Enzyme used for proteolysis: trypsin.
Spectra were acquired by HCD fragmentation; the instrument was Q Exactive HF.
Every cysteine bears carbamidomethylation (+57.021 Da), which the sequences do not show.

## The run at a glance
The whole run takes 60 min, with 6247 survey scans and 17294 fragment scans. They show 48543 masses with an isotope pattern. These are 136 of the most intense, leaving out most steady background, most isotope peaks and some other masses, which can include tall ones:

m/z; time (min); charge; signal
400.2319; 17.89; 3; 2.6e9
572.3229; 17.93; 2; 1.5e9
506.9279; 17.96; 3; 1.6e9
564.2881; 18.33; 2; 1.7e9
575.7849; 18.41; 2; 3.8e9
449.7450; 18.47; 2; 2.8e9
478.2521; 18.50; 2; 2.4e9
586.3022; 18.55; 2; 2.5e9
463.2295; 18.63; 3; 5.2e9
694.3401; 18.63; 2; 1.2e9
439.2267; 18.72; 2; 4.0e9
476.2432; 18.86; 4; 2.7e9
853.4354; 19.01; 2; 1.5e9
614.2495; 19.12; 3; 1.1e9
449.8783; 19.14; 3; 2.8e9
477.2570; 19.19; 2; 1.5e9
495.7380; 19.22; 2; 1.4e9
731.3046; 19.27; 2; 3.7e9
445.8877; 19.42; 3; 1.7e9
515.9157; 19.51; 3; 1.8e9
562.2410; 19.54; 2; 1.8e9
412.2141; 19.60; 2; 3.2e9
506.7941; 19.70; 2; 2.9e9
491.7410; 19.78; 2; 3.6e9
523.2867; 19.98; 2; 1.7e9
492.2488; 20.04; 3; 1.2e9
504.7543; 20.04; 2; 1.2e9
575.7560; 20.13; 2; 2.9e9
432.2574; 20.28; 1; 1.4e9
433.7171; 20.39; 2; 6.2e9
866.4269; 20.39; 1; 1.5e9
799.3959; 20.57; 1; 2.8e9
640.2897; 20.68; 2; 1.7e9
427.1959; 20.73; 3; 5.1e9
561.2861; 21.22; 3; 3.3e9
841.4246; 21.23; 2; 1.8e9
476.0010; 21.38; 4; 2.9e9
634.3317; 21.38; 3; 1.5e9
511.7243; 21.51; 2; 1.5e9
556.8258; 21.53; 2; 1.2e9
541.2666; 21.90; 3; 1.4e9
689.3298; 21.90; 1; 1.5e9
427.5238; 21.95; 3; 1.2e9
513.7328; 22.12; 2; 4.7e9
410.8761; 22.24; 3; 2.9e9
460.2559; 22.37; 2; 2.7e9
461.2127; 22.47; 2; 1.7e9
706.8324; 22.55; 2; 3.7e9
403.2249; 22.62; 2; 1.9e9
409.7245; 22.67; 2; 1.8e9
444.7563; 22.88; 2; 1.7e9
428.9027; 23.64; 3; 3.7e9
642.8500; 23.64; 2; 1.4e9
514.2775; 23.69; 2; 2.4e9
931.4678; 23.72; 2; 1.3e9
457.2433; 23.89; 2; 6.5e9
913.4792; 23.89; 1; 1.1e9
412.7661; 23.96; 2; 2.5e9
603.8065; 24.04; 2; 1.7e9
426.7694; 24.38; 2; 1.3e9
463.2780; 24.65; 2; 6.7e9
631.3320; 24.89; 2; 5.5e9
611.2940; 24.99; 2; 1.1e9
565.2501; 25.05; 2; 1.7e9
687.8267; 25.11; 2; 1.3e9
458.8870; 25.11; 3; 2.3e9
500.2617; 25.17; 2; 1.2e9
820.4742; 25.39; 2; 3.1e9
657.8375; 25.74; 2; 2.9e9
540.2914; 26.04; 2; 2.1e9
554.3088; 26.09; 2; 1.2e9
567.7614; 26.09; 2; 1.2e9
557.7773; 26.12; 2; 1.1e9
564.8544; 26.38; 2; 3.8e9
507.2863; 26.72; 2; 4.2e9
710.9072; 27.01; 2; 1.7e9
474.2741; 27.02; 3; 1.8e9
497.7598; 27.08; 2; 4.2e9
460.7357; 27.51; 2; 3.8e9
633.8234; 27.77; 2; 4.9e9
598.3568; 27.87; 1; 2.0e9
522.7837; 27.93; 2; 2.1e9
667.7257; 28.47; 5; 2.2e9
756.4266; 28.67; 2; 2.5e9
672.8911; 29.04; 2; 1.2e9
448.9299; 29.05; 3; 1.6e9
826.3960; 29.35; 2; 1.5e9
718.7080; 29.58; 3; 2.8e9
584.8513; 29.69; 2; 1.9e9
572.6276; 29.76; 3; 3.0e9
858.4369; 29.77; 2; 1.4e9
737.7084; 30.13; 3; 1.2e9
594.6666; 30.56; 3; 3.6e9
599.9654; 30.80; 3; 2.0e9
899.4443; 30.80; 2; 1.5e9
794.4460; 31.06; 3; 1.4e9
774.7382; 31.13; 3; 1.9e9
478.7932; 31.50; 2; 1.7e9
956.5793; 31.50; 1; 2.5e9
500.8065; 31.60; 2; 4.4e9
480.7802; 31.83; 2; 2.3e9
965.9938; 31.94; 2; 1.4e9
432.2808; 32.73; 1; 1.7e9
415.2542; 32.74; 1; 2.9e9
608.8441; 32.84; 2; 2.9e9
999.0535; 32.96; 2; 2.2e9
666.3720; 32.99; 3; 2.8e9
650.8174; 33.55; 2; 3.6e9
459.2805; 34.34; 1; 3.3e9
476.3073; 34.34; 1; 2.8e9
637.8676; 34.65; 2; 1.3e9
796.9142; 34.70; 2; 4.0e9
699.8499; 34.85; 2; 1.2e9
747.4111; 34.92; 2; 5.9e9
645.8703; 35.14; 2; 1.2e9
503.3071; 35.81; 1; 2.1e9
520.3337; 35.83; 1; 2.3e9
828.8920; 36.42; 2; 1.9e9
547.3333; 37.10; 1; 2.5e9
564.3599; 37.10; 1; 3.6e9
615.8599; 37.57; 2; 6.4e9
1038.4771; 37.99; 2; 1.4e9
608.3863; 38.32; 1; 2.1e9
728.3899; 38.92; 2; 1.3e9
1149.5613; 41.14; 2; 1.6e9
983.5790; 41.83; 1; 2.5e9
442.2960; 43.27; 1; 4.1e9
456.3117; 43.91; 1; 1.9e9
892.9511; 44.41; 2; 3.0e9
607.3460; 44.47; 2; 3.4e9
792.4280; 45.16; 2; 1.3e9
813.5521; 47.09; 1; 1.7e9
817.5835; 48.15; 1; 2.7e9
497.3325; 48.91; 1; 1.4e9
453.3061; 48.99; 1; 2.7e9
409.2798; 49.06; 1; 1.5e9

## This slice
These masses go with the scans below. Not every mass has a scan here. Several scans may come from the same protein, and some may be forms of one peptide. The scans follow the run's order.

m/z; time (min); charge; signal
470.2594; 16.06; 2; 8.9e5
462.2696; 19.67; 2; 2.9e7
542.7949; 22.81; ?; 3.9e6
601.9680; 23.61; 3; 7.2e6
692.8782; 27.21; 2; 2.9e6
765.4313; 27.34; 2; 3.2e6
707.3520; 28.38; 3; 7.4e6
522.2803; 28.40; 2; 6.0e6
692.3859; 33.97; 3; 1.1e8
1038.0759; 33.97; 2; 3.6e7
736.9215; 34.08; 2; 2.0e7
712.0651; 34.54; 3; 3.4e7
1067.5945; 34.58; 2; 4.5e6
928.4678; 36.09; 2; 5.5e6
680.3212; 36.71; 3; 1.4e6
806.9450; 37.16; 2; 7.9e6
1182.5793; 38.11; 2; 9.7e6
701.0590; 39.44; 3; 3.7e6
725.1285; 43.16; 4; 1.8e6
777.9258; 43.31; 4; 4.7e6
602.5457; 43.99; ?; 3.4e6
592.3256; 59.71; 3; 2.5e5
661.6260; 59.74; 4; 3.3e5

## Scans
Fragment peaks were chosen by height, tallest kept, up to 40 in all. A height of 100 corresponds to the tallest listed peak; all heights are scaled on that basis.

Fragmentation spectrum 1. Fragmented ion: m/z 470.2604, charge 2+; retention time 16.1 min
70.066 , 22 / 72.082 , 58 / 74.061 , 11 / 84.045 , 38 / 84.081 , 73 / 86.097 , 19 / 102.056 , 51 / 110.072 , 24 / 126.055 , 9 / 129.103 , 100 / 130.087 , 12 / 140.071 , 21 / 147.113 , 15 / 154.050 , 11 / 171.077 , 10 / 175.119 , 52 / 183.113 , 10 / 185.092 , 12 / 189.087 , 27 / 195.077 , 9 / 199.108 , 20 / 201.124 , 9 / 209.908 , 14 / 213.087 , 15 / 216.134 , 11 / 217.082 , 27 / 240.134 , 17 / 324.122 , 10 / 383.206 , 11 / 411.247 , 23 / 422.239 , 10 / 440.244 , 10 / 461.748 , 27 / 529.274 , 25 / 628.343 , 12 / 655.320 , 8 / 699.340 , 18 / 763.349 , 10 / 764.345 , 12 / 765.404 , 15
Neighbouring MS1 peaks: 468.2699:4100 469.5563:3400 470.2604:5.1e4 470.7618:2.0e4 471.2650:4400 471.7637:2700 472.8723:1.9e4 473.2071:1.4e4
Interpreted peaks: none
Sequence: unidentified

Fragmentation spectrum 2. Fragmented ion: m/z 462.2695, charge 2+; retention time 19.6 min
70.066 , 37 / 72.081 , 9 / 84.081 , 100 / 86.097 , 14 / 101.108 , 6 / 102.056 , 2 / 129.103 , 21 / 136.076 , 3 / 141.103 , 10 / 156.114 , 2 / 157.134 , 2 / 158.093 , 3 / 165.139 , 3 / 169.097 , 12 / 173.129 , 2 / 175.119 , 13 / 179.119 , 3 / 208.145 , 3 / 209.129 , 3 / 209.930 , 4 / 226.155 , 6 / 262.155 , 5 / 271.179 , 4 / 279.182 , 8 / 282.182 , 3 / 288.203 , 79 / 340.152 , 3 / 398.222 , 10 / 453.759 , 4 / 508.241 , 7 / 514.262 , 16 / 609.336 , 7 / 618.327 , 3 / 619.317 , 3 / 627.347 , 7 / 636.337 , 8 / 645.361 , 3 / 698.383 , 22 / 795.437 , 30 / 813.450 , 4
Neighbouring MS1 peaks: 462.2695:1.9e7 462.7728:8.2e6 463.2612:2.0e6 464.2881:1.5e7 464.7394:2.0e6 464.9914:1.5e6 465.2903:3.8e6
Interpreted peaks: {"627.347": "y5", "698.383": "y6", "795.437": "y7", "398.222": "y7 2+", "226.155": "b2", "129.103": "y1-H2O", "609.336": "y5-H2O", "208.145": "b2-H2O", "209.129": "b2-NH3", "279.182": "b3-H2O", "101.108": "a1", "453.759": "precursor-NH3 2+", "70.066": "immonium P", "84.081": "immonium K-NH3", "86.097": "immonium L/I", "102.056": "immonium E"}
Sequence: KPAEHITK (prob. 90%)

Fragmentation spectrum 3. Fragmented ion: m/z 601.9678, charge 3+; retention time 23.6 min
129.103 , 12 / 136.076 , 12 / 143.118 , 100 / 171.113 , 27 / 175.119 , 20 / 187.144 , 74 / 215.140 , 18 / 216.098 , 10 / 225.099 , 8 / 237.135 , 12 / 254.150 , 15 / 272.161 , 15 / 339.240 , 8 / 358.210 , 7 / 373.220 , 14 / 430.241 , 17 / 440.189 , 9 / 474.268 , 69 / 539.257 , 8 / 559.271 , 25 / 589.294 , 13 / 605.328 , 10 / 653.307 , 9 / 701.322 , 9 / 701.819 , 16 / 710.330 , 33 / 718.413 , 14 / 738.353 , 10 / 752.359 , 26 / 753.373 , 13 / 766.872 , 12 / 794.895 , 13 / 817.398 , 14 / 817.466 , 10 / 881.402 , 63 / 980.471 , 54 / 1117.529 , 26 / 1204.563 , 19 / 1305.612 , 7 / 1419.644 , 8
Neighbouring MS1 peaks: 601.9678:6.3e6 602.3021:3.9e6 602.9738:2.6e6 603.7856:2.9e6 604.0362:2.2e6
Interpreted peaks: {"373.220": "y3", "474.268": "y4", "589.294": "y5", "752.359": "y6", "881.402": "y7", "980.471": "y8", "1117.529": "y9", "559.271": "y9 2+", "1204.563": "y10", "1305.612": "y11", "653.307": "y11 2+", "1419.644": "y12", "710.330": "y12 2+", "766.872": "y13 2+", "817.398": "y14 2+", "171.113": "b2", "272.161": "b3", "701.322": "y12-H2O 2+", "701.819": "y12-NH3 2+", "254.150": "b3-H2O", "143.118": "a2", "187.144": "internal IT-CO", "215.140": "internal IT", "216.098": "internal NT", "225.099": "internal SH", "237.135": "internal HV", "440.189": "internal NTSH", "136.076": "immonium Y"}
Sequence: GITINTSHVEYDTPSR[Methyl] (prob. 45%)

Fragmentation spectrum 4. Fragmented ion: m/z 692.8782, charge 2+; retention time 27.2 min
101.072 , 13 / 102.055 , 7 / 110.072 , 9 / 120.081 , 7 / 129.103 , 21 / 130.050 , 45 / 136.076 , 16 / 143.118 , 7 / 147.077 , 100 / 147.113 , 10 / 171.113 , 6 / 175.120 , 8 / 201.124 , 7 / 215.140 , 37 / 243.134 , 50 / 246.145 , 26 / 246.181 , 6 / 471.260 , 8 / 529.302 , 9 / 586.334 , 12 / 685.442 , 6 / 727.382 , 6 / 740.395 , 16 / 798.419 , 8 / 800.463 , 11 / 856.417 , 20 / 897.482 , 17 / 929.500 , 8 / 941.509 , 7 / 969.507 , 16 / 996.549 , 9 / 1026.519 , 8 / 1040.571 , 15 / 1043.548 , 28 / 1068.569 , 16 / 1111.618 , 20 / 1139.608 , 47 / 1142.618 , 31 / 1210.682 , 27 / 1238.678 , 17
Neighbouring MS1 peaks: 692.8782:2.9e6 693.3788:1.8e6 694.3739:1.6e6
Interpreted peaks: {"147.077": "y1", "246.145": "y2", "685.442": "y6", "800.463": "y7", "929.500": "y8", "1043.548": "y9", "1142.618": "y10", "243.134": "b2", "856.417": "b7", "969.507": "b8", "1068.569": "b9", "1139.608": "b10", "1238.678": "b11", "130.050": "y1-NH3", "1026.519": "y9-NH3", "215.140": "a2", "941.509": "a8", "1040.571": "a9", "1111.618": "a10", "1210.682": "a11", "143.118": "internal VA-CO", "171.113": "internal VA", "101.072": "immonium Q", "102.055": "immonium E"}
Sequence: LEVNEDRIVAVQ (prob. 99%)

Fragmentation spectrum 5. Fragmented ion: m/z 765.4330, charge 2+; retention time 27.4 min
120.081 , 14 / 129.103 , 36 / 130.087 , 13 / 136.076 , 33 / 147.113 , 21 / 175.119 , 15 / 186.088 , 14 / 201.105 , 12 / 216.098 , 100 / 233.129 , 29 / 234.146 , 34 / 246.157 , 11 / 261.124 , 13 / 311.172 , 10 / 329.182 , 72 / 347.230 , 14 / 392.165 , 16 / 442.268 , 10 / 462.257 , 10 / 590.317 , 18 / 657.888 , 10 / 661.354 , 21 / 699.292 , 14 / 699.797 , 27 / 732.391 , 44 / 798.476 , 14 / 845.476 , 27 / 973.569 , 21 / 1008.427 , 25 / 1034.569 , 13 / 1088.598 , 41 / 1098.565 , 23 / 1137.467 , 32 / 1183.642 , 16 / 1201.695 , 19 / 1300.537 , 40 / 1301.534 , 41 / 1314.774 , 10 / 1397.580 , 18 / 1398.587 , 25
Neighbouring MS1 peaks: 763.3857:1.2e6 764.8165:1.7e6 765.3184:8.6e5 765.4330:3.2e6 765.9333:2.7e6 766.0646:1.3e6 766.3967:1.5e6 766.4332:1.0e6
Interpreted peaks: {"147.113": "y1", "234.146": "y2", "347.230": "y3", "462.257": "y4", "590.317": "y6", "661.354": "y7", "732.391": "y8", "845.476": "y9", "973.569": "y10", "1088.598": "y11", "1314.774": "y13", "657.888": "y13 2+", "216.098": "b2", "329.182": "b3", "442.268": "b4", "798.476": "b7", "1183.642": "b12", "129.103": "y1-H2O", "130.087": "y1-NH3", "311.172": "b3-H2O"}
Sequence: SQLIDKIAAGADISK (prob. 99%)

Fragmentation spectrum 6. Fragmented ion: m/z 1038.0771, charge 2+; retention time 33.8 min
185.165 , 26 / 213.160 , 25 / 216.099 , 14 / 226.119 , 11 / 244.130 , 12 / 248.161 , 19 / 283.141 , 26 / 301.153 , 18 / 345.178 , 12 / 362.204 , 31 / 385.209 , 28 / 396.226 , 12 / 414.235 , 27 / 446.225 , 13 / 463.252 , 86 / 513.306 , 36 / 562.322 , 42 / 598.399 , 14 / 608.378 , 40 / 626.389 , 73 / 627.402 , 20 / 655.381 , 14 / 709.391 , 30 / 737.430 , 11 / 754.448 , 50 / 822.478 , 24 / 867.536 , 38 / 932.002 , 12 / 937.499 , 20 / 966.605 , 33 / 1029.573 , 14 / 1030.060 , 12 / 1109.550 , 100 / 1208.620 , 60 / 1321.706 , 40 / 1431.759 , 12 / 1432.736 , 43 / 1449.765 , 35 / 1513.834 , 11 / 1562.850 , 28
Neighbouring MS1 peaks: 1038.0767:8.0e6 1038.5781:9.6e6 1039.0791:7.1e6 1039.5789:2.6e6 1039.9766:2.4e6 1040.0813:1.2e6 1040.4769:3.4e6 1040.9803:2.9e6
Interpreted peaks: {"248.161": "y2", "362.204": "y3", "463.252": "y4", "562.322": "y5", "709.391": "y6", "822.478": "y7", "937.499": "y8", "1109.550": "y10", "1208.620": "y11", "1321.706": "y12", "1449.765": "y13", "1562.850": "y14", "932.002": "y17 2+", "213.160": "b2", "385.209": "b4", "513.306": "b5", "626.389": "b6", "754.448": "b7", "867.536": "b8", "966.605": "b9", "1513.834": "b14", "345.178": "y3-NH3", "446.225": "y4-NH3", "1431.759": "y13-H2O", "1432.736": "y13-NH3", "608.378": "b6-H2O", "185.165": "a2", "598.399": "a6", "1029.573": "precursor-NH3 2+", "216.099": "internal TN", "244.130": "internal DK", "301.153": "internal GDK", "414.235": "internal LGDK"}
Sequence: VLGDKIQLVGDDLFVTNTK (prob. 99%)

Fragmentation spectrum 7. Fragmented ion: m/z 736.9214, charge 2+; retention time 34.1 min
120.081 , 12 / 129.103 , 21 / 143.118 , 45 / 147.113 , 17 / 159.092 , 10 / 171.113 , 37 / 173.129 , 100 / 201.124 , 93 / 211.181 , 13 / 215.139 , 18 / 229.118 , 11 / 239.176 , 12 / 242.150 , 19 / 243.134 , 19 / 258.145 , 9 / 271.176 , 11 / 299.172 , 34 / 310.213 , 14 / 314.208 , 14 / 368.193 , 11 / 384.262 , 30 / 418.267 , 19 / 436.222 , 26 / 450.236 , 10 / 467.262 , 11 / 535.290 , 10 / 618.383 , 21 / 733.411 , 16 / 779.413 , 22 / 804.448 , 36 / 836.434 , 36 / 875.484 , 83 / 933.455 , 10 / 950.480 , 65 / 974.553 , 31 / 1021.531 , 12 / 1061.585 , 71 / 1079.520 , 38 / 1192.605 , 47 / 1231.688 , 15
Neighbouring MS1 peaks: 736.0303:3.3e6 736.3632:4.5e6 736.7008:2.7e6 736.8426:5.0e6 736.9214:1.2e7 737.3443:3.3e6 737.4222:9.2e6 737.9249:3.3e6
Interpreted peaks: {"147.113": "y1", "418.267": "y4", "618.383": "y6", "733.411": "y7", "804.448": "y8", "875.484": "y9", "974.553": "y10", "1061.585": "y11", "1231.688": "y13", "171.113": "b2", "242.150": "b3", "299.172": "b4", "129.103": "y1-H2O", "314.208": "y3-NH3", "143.118": "a2", "271.176": "a4", "173.129": "internal LS-CO", "201.124": "internal LS", "258.145": "internal GLS"}
Sequence: GIAGLSVAADSLSAIK (prob. 99%)

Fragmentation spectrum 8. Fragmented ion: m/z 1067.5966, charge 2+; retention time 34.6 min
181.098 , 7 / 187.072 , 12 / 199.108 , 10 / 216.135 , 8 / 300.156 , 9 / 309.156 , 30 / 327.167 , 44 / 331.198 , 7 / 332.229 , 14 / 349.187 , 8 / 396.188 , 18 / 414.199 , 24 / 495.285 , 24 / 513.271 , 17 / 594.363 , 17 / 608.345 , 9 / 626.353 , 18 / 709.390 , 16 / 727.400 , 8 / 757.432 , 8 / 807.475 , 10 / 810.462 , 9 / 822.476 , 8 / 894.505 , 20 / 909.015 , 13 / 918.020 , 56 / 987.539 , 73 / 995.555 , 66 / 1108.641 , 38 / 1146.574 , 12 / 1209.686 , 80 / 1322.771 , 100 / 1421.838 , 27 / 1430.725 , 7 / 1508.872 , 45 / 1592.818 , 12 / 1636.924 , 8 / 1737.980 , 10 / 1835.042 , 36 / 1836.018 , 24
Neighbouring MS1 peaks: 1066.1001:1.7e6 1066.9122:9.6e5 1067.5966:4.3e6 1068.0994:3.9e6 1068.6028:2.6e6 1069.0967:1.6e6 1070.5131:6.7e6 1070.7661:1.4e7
Interpreted peaks: {"332.229": "y3", "594.363": "y5", "807.475": "y7", "894.505": "y8", "995.555": "y9", "1108.641": "y10", "1209.686": "y11", "1322.771": "y12", "1421.838": "y13", "1508.872": "y14", "1636.924": "y15", "1737.980": "y16", "1835.042": "y17", "918.020": "y17 2+", "187.072": "b2", "300.156": "b3", "810.462": "y15-NH3 2+", "909.015": "y17-H2O 2+", "181.098": "internal PT-H2O", "199.108": "internal PT", "309.156": "internal PTQ-H2O", "327.167": "internal PTQ", "349.187": "internal YGK", "414.199": "internal PTQS", "513.271": "internal PTQSV", "626.353": "internal PTQSVL"}
Sequence: N[Deamidated]AIPTQSVLTITSNVVYGKK (prob. 95%)

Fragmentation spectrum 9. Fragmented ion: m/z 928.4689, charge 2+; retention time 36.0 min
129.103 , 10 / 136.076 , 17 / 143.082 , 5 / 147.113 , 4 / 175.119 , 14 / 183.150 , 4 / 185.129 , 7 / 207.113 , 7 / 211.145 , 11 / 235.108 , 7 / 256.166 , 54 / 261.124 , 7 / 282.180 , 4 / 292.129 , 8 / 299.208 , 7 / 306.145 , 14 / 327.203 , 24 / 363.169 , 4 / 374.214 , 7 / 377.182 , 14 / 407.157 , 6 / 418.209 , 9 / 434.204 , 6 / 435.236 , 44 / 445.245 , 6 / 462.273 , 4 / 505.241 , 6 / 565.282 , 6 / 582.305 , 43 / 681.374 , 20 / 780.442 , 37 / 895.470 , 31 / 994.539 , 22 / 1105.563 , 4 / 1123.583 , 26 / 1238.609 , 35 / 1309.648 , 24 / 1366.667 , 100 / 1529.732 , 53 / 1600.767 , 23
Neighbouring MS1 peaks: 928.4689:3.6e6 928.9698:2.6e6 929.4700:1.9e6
Interpreted peaks: {"175.119": "y1", "435.236": "y3", "582.305": "y4", "681.374": "y5", "780.442": "y6", "895.470": "y7", "994.539": "y8", "1123.583": "y9", "1238.609": "y10", "1309.648": "y11", "1366.667": "y12", "1529.732": "y13", "1600.767": "y14", "143.082": "b2", "256.166": "b3", "327.203": "b4", "418.209": "y3-NH3", "565.282": "y4-NH3", "1105.563": "y9-H2O", "299.208": "a4", "185.129": "internal AI", "207.113": "internal AY-CO", "235.108": "internal AY", "261.124": "internal PY", "292.129": "internal AYG", "363.169": "internal AYGA", "407.157": "internal YGAD", "136.076": "immonium Y"}
Sequence: AAIAYGADEVDVVFPYR (prob. 99%)

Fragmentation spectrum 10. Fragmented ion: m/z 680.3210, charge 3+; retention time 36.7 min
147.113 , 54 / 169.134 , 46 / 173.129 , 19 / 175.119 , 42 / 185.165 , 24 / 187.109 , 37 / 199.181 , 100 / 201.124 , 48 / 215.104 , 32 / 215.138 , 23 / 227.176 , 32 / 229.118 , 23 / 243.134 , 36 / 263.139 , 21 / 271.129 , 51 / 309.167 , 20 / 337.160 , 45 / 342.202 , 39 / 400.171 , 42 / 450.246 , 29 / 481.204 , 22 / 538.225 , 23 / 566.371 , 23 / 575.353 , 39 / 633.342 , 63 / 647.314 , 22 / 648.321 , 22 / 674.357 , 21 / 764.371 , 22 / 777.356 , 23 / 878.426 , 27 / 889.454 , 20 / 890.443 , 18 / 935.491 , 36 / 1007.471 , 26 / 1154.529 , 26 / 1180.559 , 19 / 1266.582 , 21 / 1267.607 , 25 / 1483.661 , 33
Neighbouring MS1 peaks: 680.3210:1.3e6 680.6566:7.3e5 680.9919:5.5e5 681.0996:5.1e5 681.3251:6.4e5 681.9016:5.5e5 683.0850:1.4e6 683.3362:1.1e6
Interpreted peaks: {"147.113": "y1", "633.342": "y6", "764.371": "y7", "878.426": "y8", "1007.471": "y9", "1154.529": "y10", "271.129": "b2", "400.171": "b3", "243.134": "a2"}
Sequence: [Formyl]-EIELEDKFENMGAQMVK (prob. 90%)

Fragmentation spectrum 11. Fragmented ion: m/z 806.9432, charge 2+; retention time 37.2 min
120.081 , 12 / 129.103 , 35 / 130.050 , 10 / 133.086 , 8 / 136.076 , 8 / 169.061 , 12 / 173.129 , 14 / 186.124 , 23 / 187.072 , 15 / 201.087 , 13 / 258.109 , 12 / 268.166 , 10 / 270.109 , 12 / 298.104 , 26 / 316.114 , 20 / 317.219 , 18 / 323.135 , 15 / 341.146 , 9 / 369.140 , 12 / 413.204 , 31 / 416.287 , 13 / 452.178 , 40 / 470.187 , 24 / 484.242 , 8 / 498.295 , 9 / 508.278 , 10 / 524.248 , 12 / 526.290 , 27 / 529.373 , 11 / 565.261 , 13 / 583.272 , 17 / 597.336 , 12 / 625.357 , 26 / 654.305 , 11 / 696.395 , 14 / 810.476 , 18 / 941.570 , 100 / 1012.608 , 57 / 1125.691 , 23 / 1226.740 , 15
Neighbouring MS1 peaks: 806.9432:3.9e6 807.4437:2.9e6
Interpreted peaks: none
Sequence: unidentified

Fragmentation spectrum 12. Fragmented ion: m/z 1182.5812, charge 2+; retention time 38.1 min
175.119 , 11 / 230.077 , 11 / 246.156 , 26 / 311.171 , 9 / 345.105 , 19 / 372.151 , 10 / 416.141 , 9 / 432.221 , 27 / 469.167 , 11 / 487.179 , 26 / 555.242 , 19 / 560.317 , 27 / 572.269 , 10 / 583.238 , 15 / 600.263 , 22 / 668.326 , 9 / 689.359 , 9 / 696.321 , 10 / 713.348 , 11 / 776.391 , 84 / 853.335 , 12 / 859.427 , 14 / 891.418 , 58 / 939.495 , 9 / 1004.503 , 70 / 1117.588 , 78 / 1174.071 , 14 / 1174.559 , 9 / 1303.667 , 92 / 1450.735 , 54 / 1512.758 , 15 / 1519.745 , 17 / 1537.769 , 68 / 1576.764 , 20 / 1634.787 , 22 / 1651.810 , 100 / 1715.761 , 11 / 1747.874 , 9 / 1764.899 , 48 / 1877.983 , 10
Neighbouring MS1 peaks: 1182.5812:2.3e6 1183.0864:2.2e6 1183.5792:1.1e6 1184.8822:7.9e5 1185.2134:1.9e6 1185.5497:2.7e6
Interpreted peaks: {"175.119": "y1", "246.156": "y2", "432.221": "y4", "560.317": "y5", "689.359": "y6", "776.391": "y7", "891.418": "y8", "1004.503": "y9", "1117.588": "y10", "1303.667": "y11", "1450.735": "y12", "1537.769": "y13", "1651.810": "y14", "1764.899": "y15", "1877.983": "y16", "939.495": "y16 2+", "372.151": "b4", "487.179": "b5", "600.263": "b6", "713.348": "b7", "1519.745": "y13-H2O", "1634.787": "y14-NH3", "1747.874": "y15-NH3", "469.167": "b5-H2O", "583.238": "b6-NH3", "696.321": "b7-NH3", "572.269": "a6", "1174.071": "precursor-NH3 2+", "230.077": "internal ND", "345.105": "internal NDD", "416.141": "internal ANDD"}
Sequence: AANDDLLNSFWLLDSEKGEAR (prob. 99%)

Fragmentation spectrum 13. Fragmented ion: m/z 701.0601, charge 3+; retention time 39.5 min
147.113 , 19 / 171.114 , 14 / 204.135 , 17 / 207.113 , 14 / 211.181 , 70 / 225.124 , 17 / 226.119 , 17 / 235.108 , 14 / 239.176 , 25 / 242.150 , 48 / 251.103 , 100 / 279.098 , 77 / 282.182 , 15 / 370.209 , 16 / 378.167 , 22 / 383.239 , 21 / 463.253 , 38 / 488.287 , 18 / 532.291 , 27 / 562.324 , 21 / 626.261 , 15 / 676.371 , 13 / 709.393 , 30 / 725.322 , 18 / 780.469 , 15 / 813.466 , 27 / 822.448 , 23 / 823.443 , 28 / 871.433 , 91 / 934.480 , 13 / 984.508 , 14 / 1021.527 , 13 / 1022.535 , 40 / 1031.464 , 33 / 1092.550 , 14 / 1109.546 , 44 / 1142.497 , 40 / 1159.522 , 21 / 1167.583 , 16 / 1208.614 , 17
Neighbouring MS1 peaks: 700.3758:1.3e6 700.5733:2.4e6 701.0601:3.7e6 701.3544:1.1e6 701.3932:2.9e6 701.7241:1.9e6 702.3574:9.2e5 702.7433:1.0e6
Interpreted peaks: {"147.113": "y1", "463.253": "y4", "562.324": "y5", "709.393": "y6", "1109.546": "y10", "1208.614": "y11", "239.176": "b2", "780.469": "b7", "211.181": "a2"}
Sequence: [Delta:H(2)C(2)]-VLGDKIQLVGDDLFVTNTK (prob. 35%)

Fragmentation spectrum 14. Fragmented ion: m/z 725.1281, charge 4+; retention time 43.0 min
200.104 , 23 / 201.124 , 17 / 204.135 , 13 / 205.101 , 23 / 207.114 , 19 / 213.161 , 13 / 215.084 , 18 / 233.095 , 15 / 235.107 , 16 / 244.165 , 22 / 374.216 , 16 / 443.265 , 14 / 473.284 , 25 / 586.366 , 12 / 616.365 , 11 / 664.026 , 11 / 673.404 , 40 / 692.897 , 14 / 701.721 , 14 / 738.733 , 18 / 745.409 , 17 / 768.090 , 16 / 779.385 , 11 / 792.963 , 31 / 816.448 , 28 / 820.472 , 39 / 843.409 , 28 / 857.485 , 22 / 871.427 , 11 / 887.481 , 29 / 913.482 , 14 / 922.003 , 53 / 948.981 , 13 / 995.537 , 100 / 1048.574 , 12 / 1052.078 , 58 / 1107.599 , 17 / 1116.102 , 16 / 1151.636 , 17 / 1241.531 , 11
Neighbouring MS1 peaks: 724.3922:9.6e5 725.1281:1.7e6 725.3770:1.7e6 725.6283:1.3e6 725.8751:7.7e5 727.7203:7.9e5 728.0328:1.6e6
Interpreted peaks: {"443.265": "y8 2+", "692.897": "y12 2+", "792.963": "y14 2+", "857.485": "y15 2+", "922.003": "y16 2+", "995.537": "y17 2+", "664.026": "y17 3+", "1052.078": "y18 2+", "701.721": "y18 3+", "1116.102": "y19 2+", "1151.636": "y20 2+", "768.090": "y20 3+", "233.095": "b2", "913.482": "y16-NH3 2+", "1107.599": "y19-NH3 2+", "215.084": "b2-H2O", "205.101": "a2", "200.104": "internal AQ", "201.124": "internal SL", "207.114": "internal SF-CO", "213.161": "internal IV", "235.107": "internal SF"}
Sequence: MTESFAQLFEESLKT[Formyl]IETRPGSIVR (prob. 15%); or MTESFAQLFEESLKTIETRPGS[Formyl]IVR (prob. 10%)

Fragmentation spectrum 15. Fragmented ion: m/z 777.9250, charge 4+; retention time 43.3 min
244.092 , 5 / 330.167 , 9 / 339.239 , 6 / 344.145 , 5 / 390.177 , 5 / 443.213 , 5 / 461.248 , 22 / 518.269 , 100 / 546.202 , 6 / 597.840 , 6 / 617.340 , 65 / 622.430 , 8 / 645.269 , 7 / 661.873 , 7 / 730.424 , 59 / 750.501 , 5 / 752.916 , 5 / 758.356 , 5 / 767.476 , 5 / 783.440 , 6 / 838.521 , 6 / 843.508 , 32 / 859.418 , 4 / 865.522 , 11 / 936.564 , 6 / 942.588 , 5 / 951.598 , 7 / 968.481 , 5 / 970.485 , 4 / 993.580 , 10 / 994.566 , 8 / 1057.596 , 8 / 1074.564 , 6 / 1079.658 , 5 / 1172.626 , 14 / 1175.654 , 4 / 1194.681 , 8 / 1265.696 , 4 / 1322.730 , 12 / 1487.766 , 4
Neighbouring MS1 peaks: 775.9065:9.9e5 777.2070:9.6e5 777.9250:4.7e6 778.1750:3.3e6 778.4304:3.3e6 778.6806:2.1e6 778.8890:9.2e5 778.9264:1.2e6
Interpreted peaks: {"783.440": "y7", "1074.564": "y10", "390.177": "b3"}
Sequence: FNQIGSLTETLAAIKMAKDAGYTAVISHR isolated at M+2 (prob. 45%)

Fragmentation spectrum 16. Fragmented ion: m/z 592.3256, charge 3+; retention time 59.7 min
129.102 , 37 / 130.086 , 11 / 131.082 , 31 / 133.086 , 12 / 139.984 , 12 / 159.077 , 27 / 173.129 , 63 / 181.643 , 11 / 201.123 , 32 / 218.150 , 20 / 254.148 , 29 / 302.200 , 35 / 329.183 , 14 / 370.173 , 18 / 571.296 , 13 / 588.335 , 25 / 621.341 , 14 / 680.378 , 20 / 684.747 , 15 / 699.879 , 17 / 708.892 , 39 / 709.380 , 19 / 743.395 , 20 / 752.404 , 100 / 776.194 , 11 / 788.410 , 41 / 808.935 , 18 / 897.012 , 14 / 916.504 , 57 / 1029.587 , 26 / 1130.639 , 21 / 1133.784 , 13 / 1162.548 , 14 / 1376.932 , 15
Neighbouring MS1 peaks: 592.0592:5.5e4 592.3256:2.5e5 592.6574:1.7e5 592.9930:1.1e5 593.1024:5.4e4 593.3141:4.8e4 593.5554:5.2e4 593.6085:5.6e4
Interpreted peaks: {"218.150": "y2", "588.335": "y5", "788.410": "y7", "916.504": "y8", "1029.587": "y9", "1130.639": "y10", "680.378": "y12 2+", "708.892": "y13 2+", "752.404": "y14 2+", "808.935": "y15 2+", "159.077": "b2", "129.102": "y1-H2O", "130.086": "y1-NH3", "201.123": "y2-NH3", "329.183": "y3-NH3", "621.341": "y11-NH3 2+", "699.879": "y13-H2O 2+", "743.395": "y14-H2O 2+", "254.148": "b3-H2O", "131.082": "a2"}
Sequence: ASLSGTQTIKAELEQAK (prob. 99%)

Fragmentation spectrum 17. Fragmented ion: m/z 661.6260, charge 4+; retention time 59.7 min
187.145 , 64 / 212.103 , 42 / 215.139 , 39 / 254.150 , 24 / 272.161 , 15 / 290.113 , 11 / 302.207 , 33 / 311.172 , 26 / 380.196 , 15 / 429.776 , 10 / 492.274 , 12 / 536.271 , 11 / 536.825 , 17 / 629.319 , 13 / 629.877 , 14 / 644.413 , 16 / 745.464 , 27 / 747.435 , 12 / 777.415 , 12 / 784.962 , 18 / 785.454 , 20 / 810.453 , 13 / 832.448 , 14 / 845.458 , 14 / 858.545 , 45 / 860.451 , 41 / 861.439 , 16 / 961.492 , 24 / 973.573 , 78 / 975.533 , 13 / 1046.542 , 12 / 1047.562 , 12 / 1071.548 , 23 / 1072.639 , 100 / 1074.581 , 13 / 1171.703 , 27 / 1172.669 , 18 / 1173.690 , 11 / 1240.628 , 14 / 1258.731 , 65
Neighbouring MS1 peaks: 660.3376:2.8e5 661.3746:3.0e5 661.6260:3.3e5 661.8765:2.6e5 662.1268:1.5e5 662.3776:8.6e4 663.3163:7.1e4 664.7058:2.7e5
Interpreted peaks: {"644.413": "y5", "745.464": "y6", "858.545": "y7", "429.776": "y7 2+", "973.573": "y8", "1072.639": "y9", "536.825": "y9 2+", "1171.703": "y10", "1258.731": "y11", "629.877": "y11 2+", "784.962": "y14 2+", "747.435": "y20 3+", "215.139": "b2", "272.161": "b3", "777.415": "b7", "1074.581": "b10", "254.150": "b3-H2O", "187.145": "a2", "212.103": "internal PN", "311.172": "internal PNV"}
Sequence: ITGMAFRVPTPNVSVVDLTVRLEK isolated at M+1 (prob. 99%)

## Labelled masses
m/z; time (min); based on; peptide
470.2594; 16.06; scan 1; not assigned
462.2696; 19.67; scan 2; KPAEHITK
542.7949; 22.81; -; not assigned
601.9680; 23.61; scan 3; GITINTSHVEYDTPSR[Methyl] (only a guess)
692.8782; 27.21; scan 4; LEVNEDRIVAVQ
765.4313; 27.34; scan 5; SQLIDKIAAGADISK
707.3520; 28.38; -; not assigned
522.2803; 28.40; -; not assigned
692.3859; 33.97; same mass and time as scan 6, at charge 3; VLGDKIQLVGDDLFVTNTK
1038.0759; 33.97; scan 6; VLGDKIQLVGDDLFVTNTK
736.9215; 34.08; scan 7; GIAGLSVAADSLSAIK
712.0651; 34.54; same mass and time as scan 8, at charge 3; N[Deamidated]AIPTQSVLTITSNVVYGKK
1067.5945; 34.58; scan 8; N[Deamidated]AIPTQSVLTITSNVVYGKK
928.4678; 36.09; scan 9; AAIAYGADEVDVVFPYR
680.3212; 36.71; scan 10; [Formyl]-EIELEDKFENMGAQMVK
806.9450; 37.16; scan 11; not assigned
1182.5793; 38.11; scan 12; AANDDLLNSFWLLDSEKGEAR
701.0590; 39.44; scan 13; [Delta:H(2)C(2)]-VLGDKIQLVGDDLFVTNTK (only a guess)
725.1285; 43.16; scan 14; MTESFAQLFEESLKT[Formyl]IETRPGSIVR (only a guess)
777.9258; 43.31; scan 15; FNQIGSLTETLAAIKMAKDAGYTAVISHR isolated at M+2 (only a guess)
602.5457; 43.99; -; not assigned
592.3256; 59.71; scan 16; ASLSGTQTIKAELEQAK
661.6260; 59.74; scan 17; ITGMAFRVPTPNVSVVDLTVRLEK isolated at M+1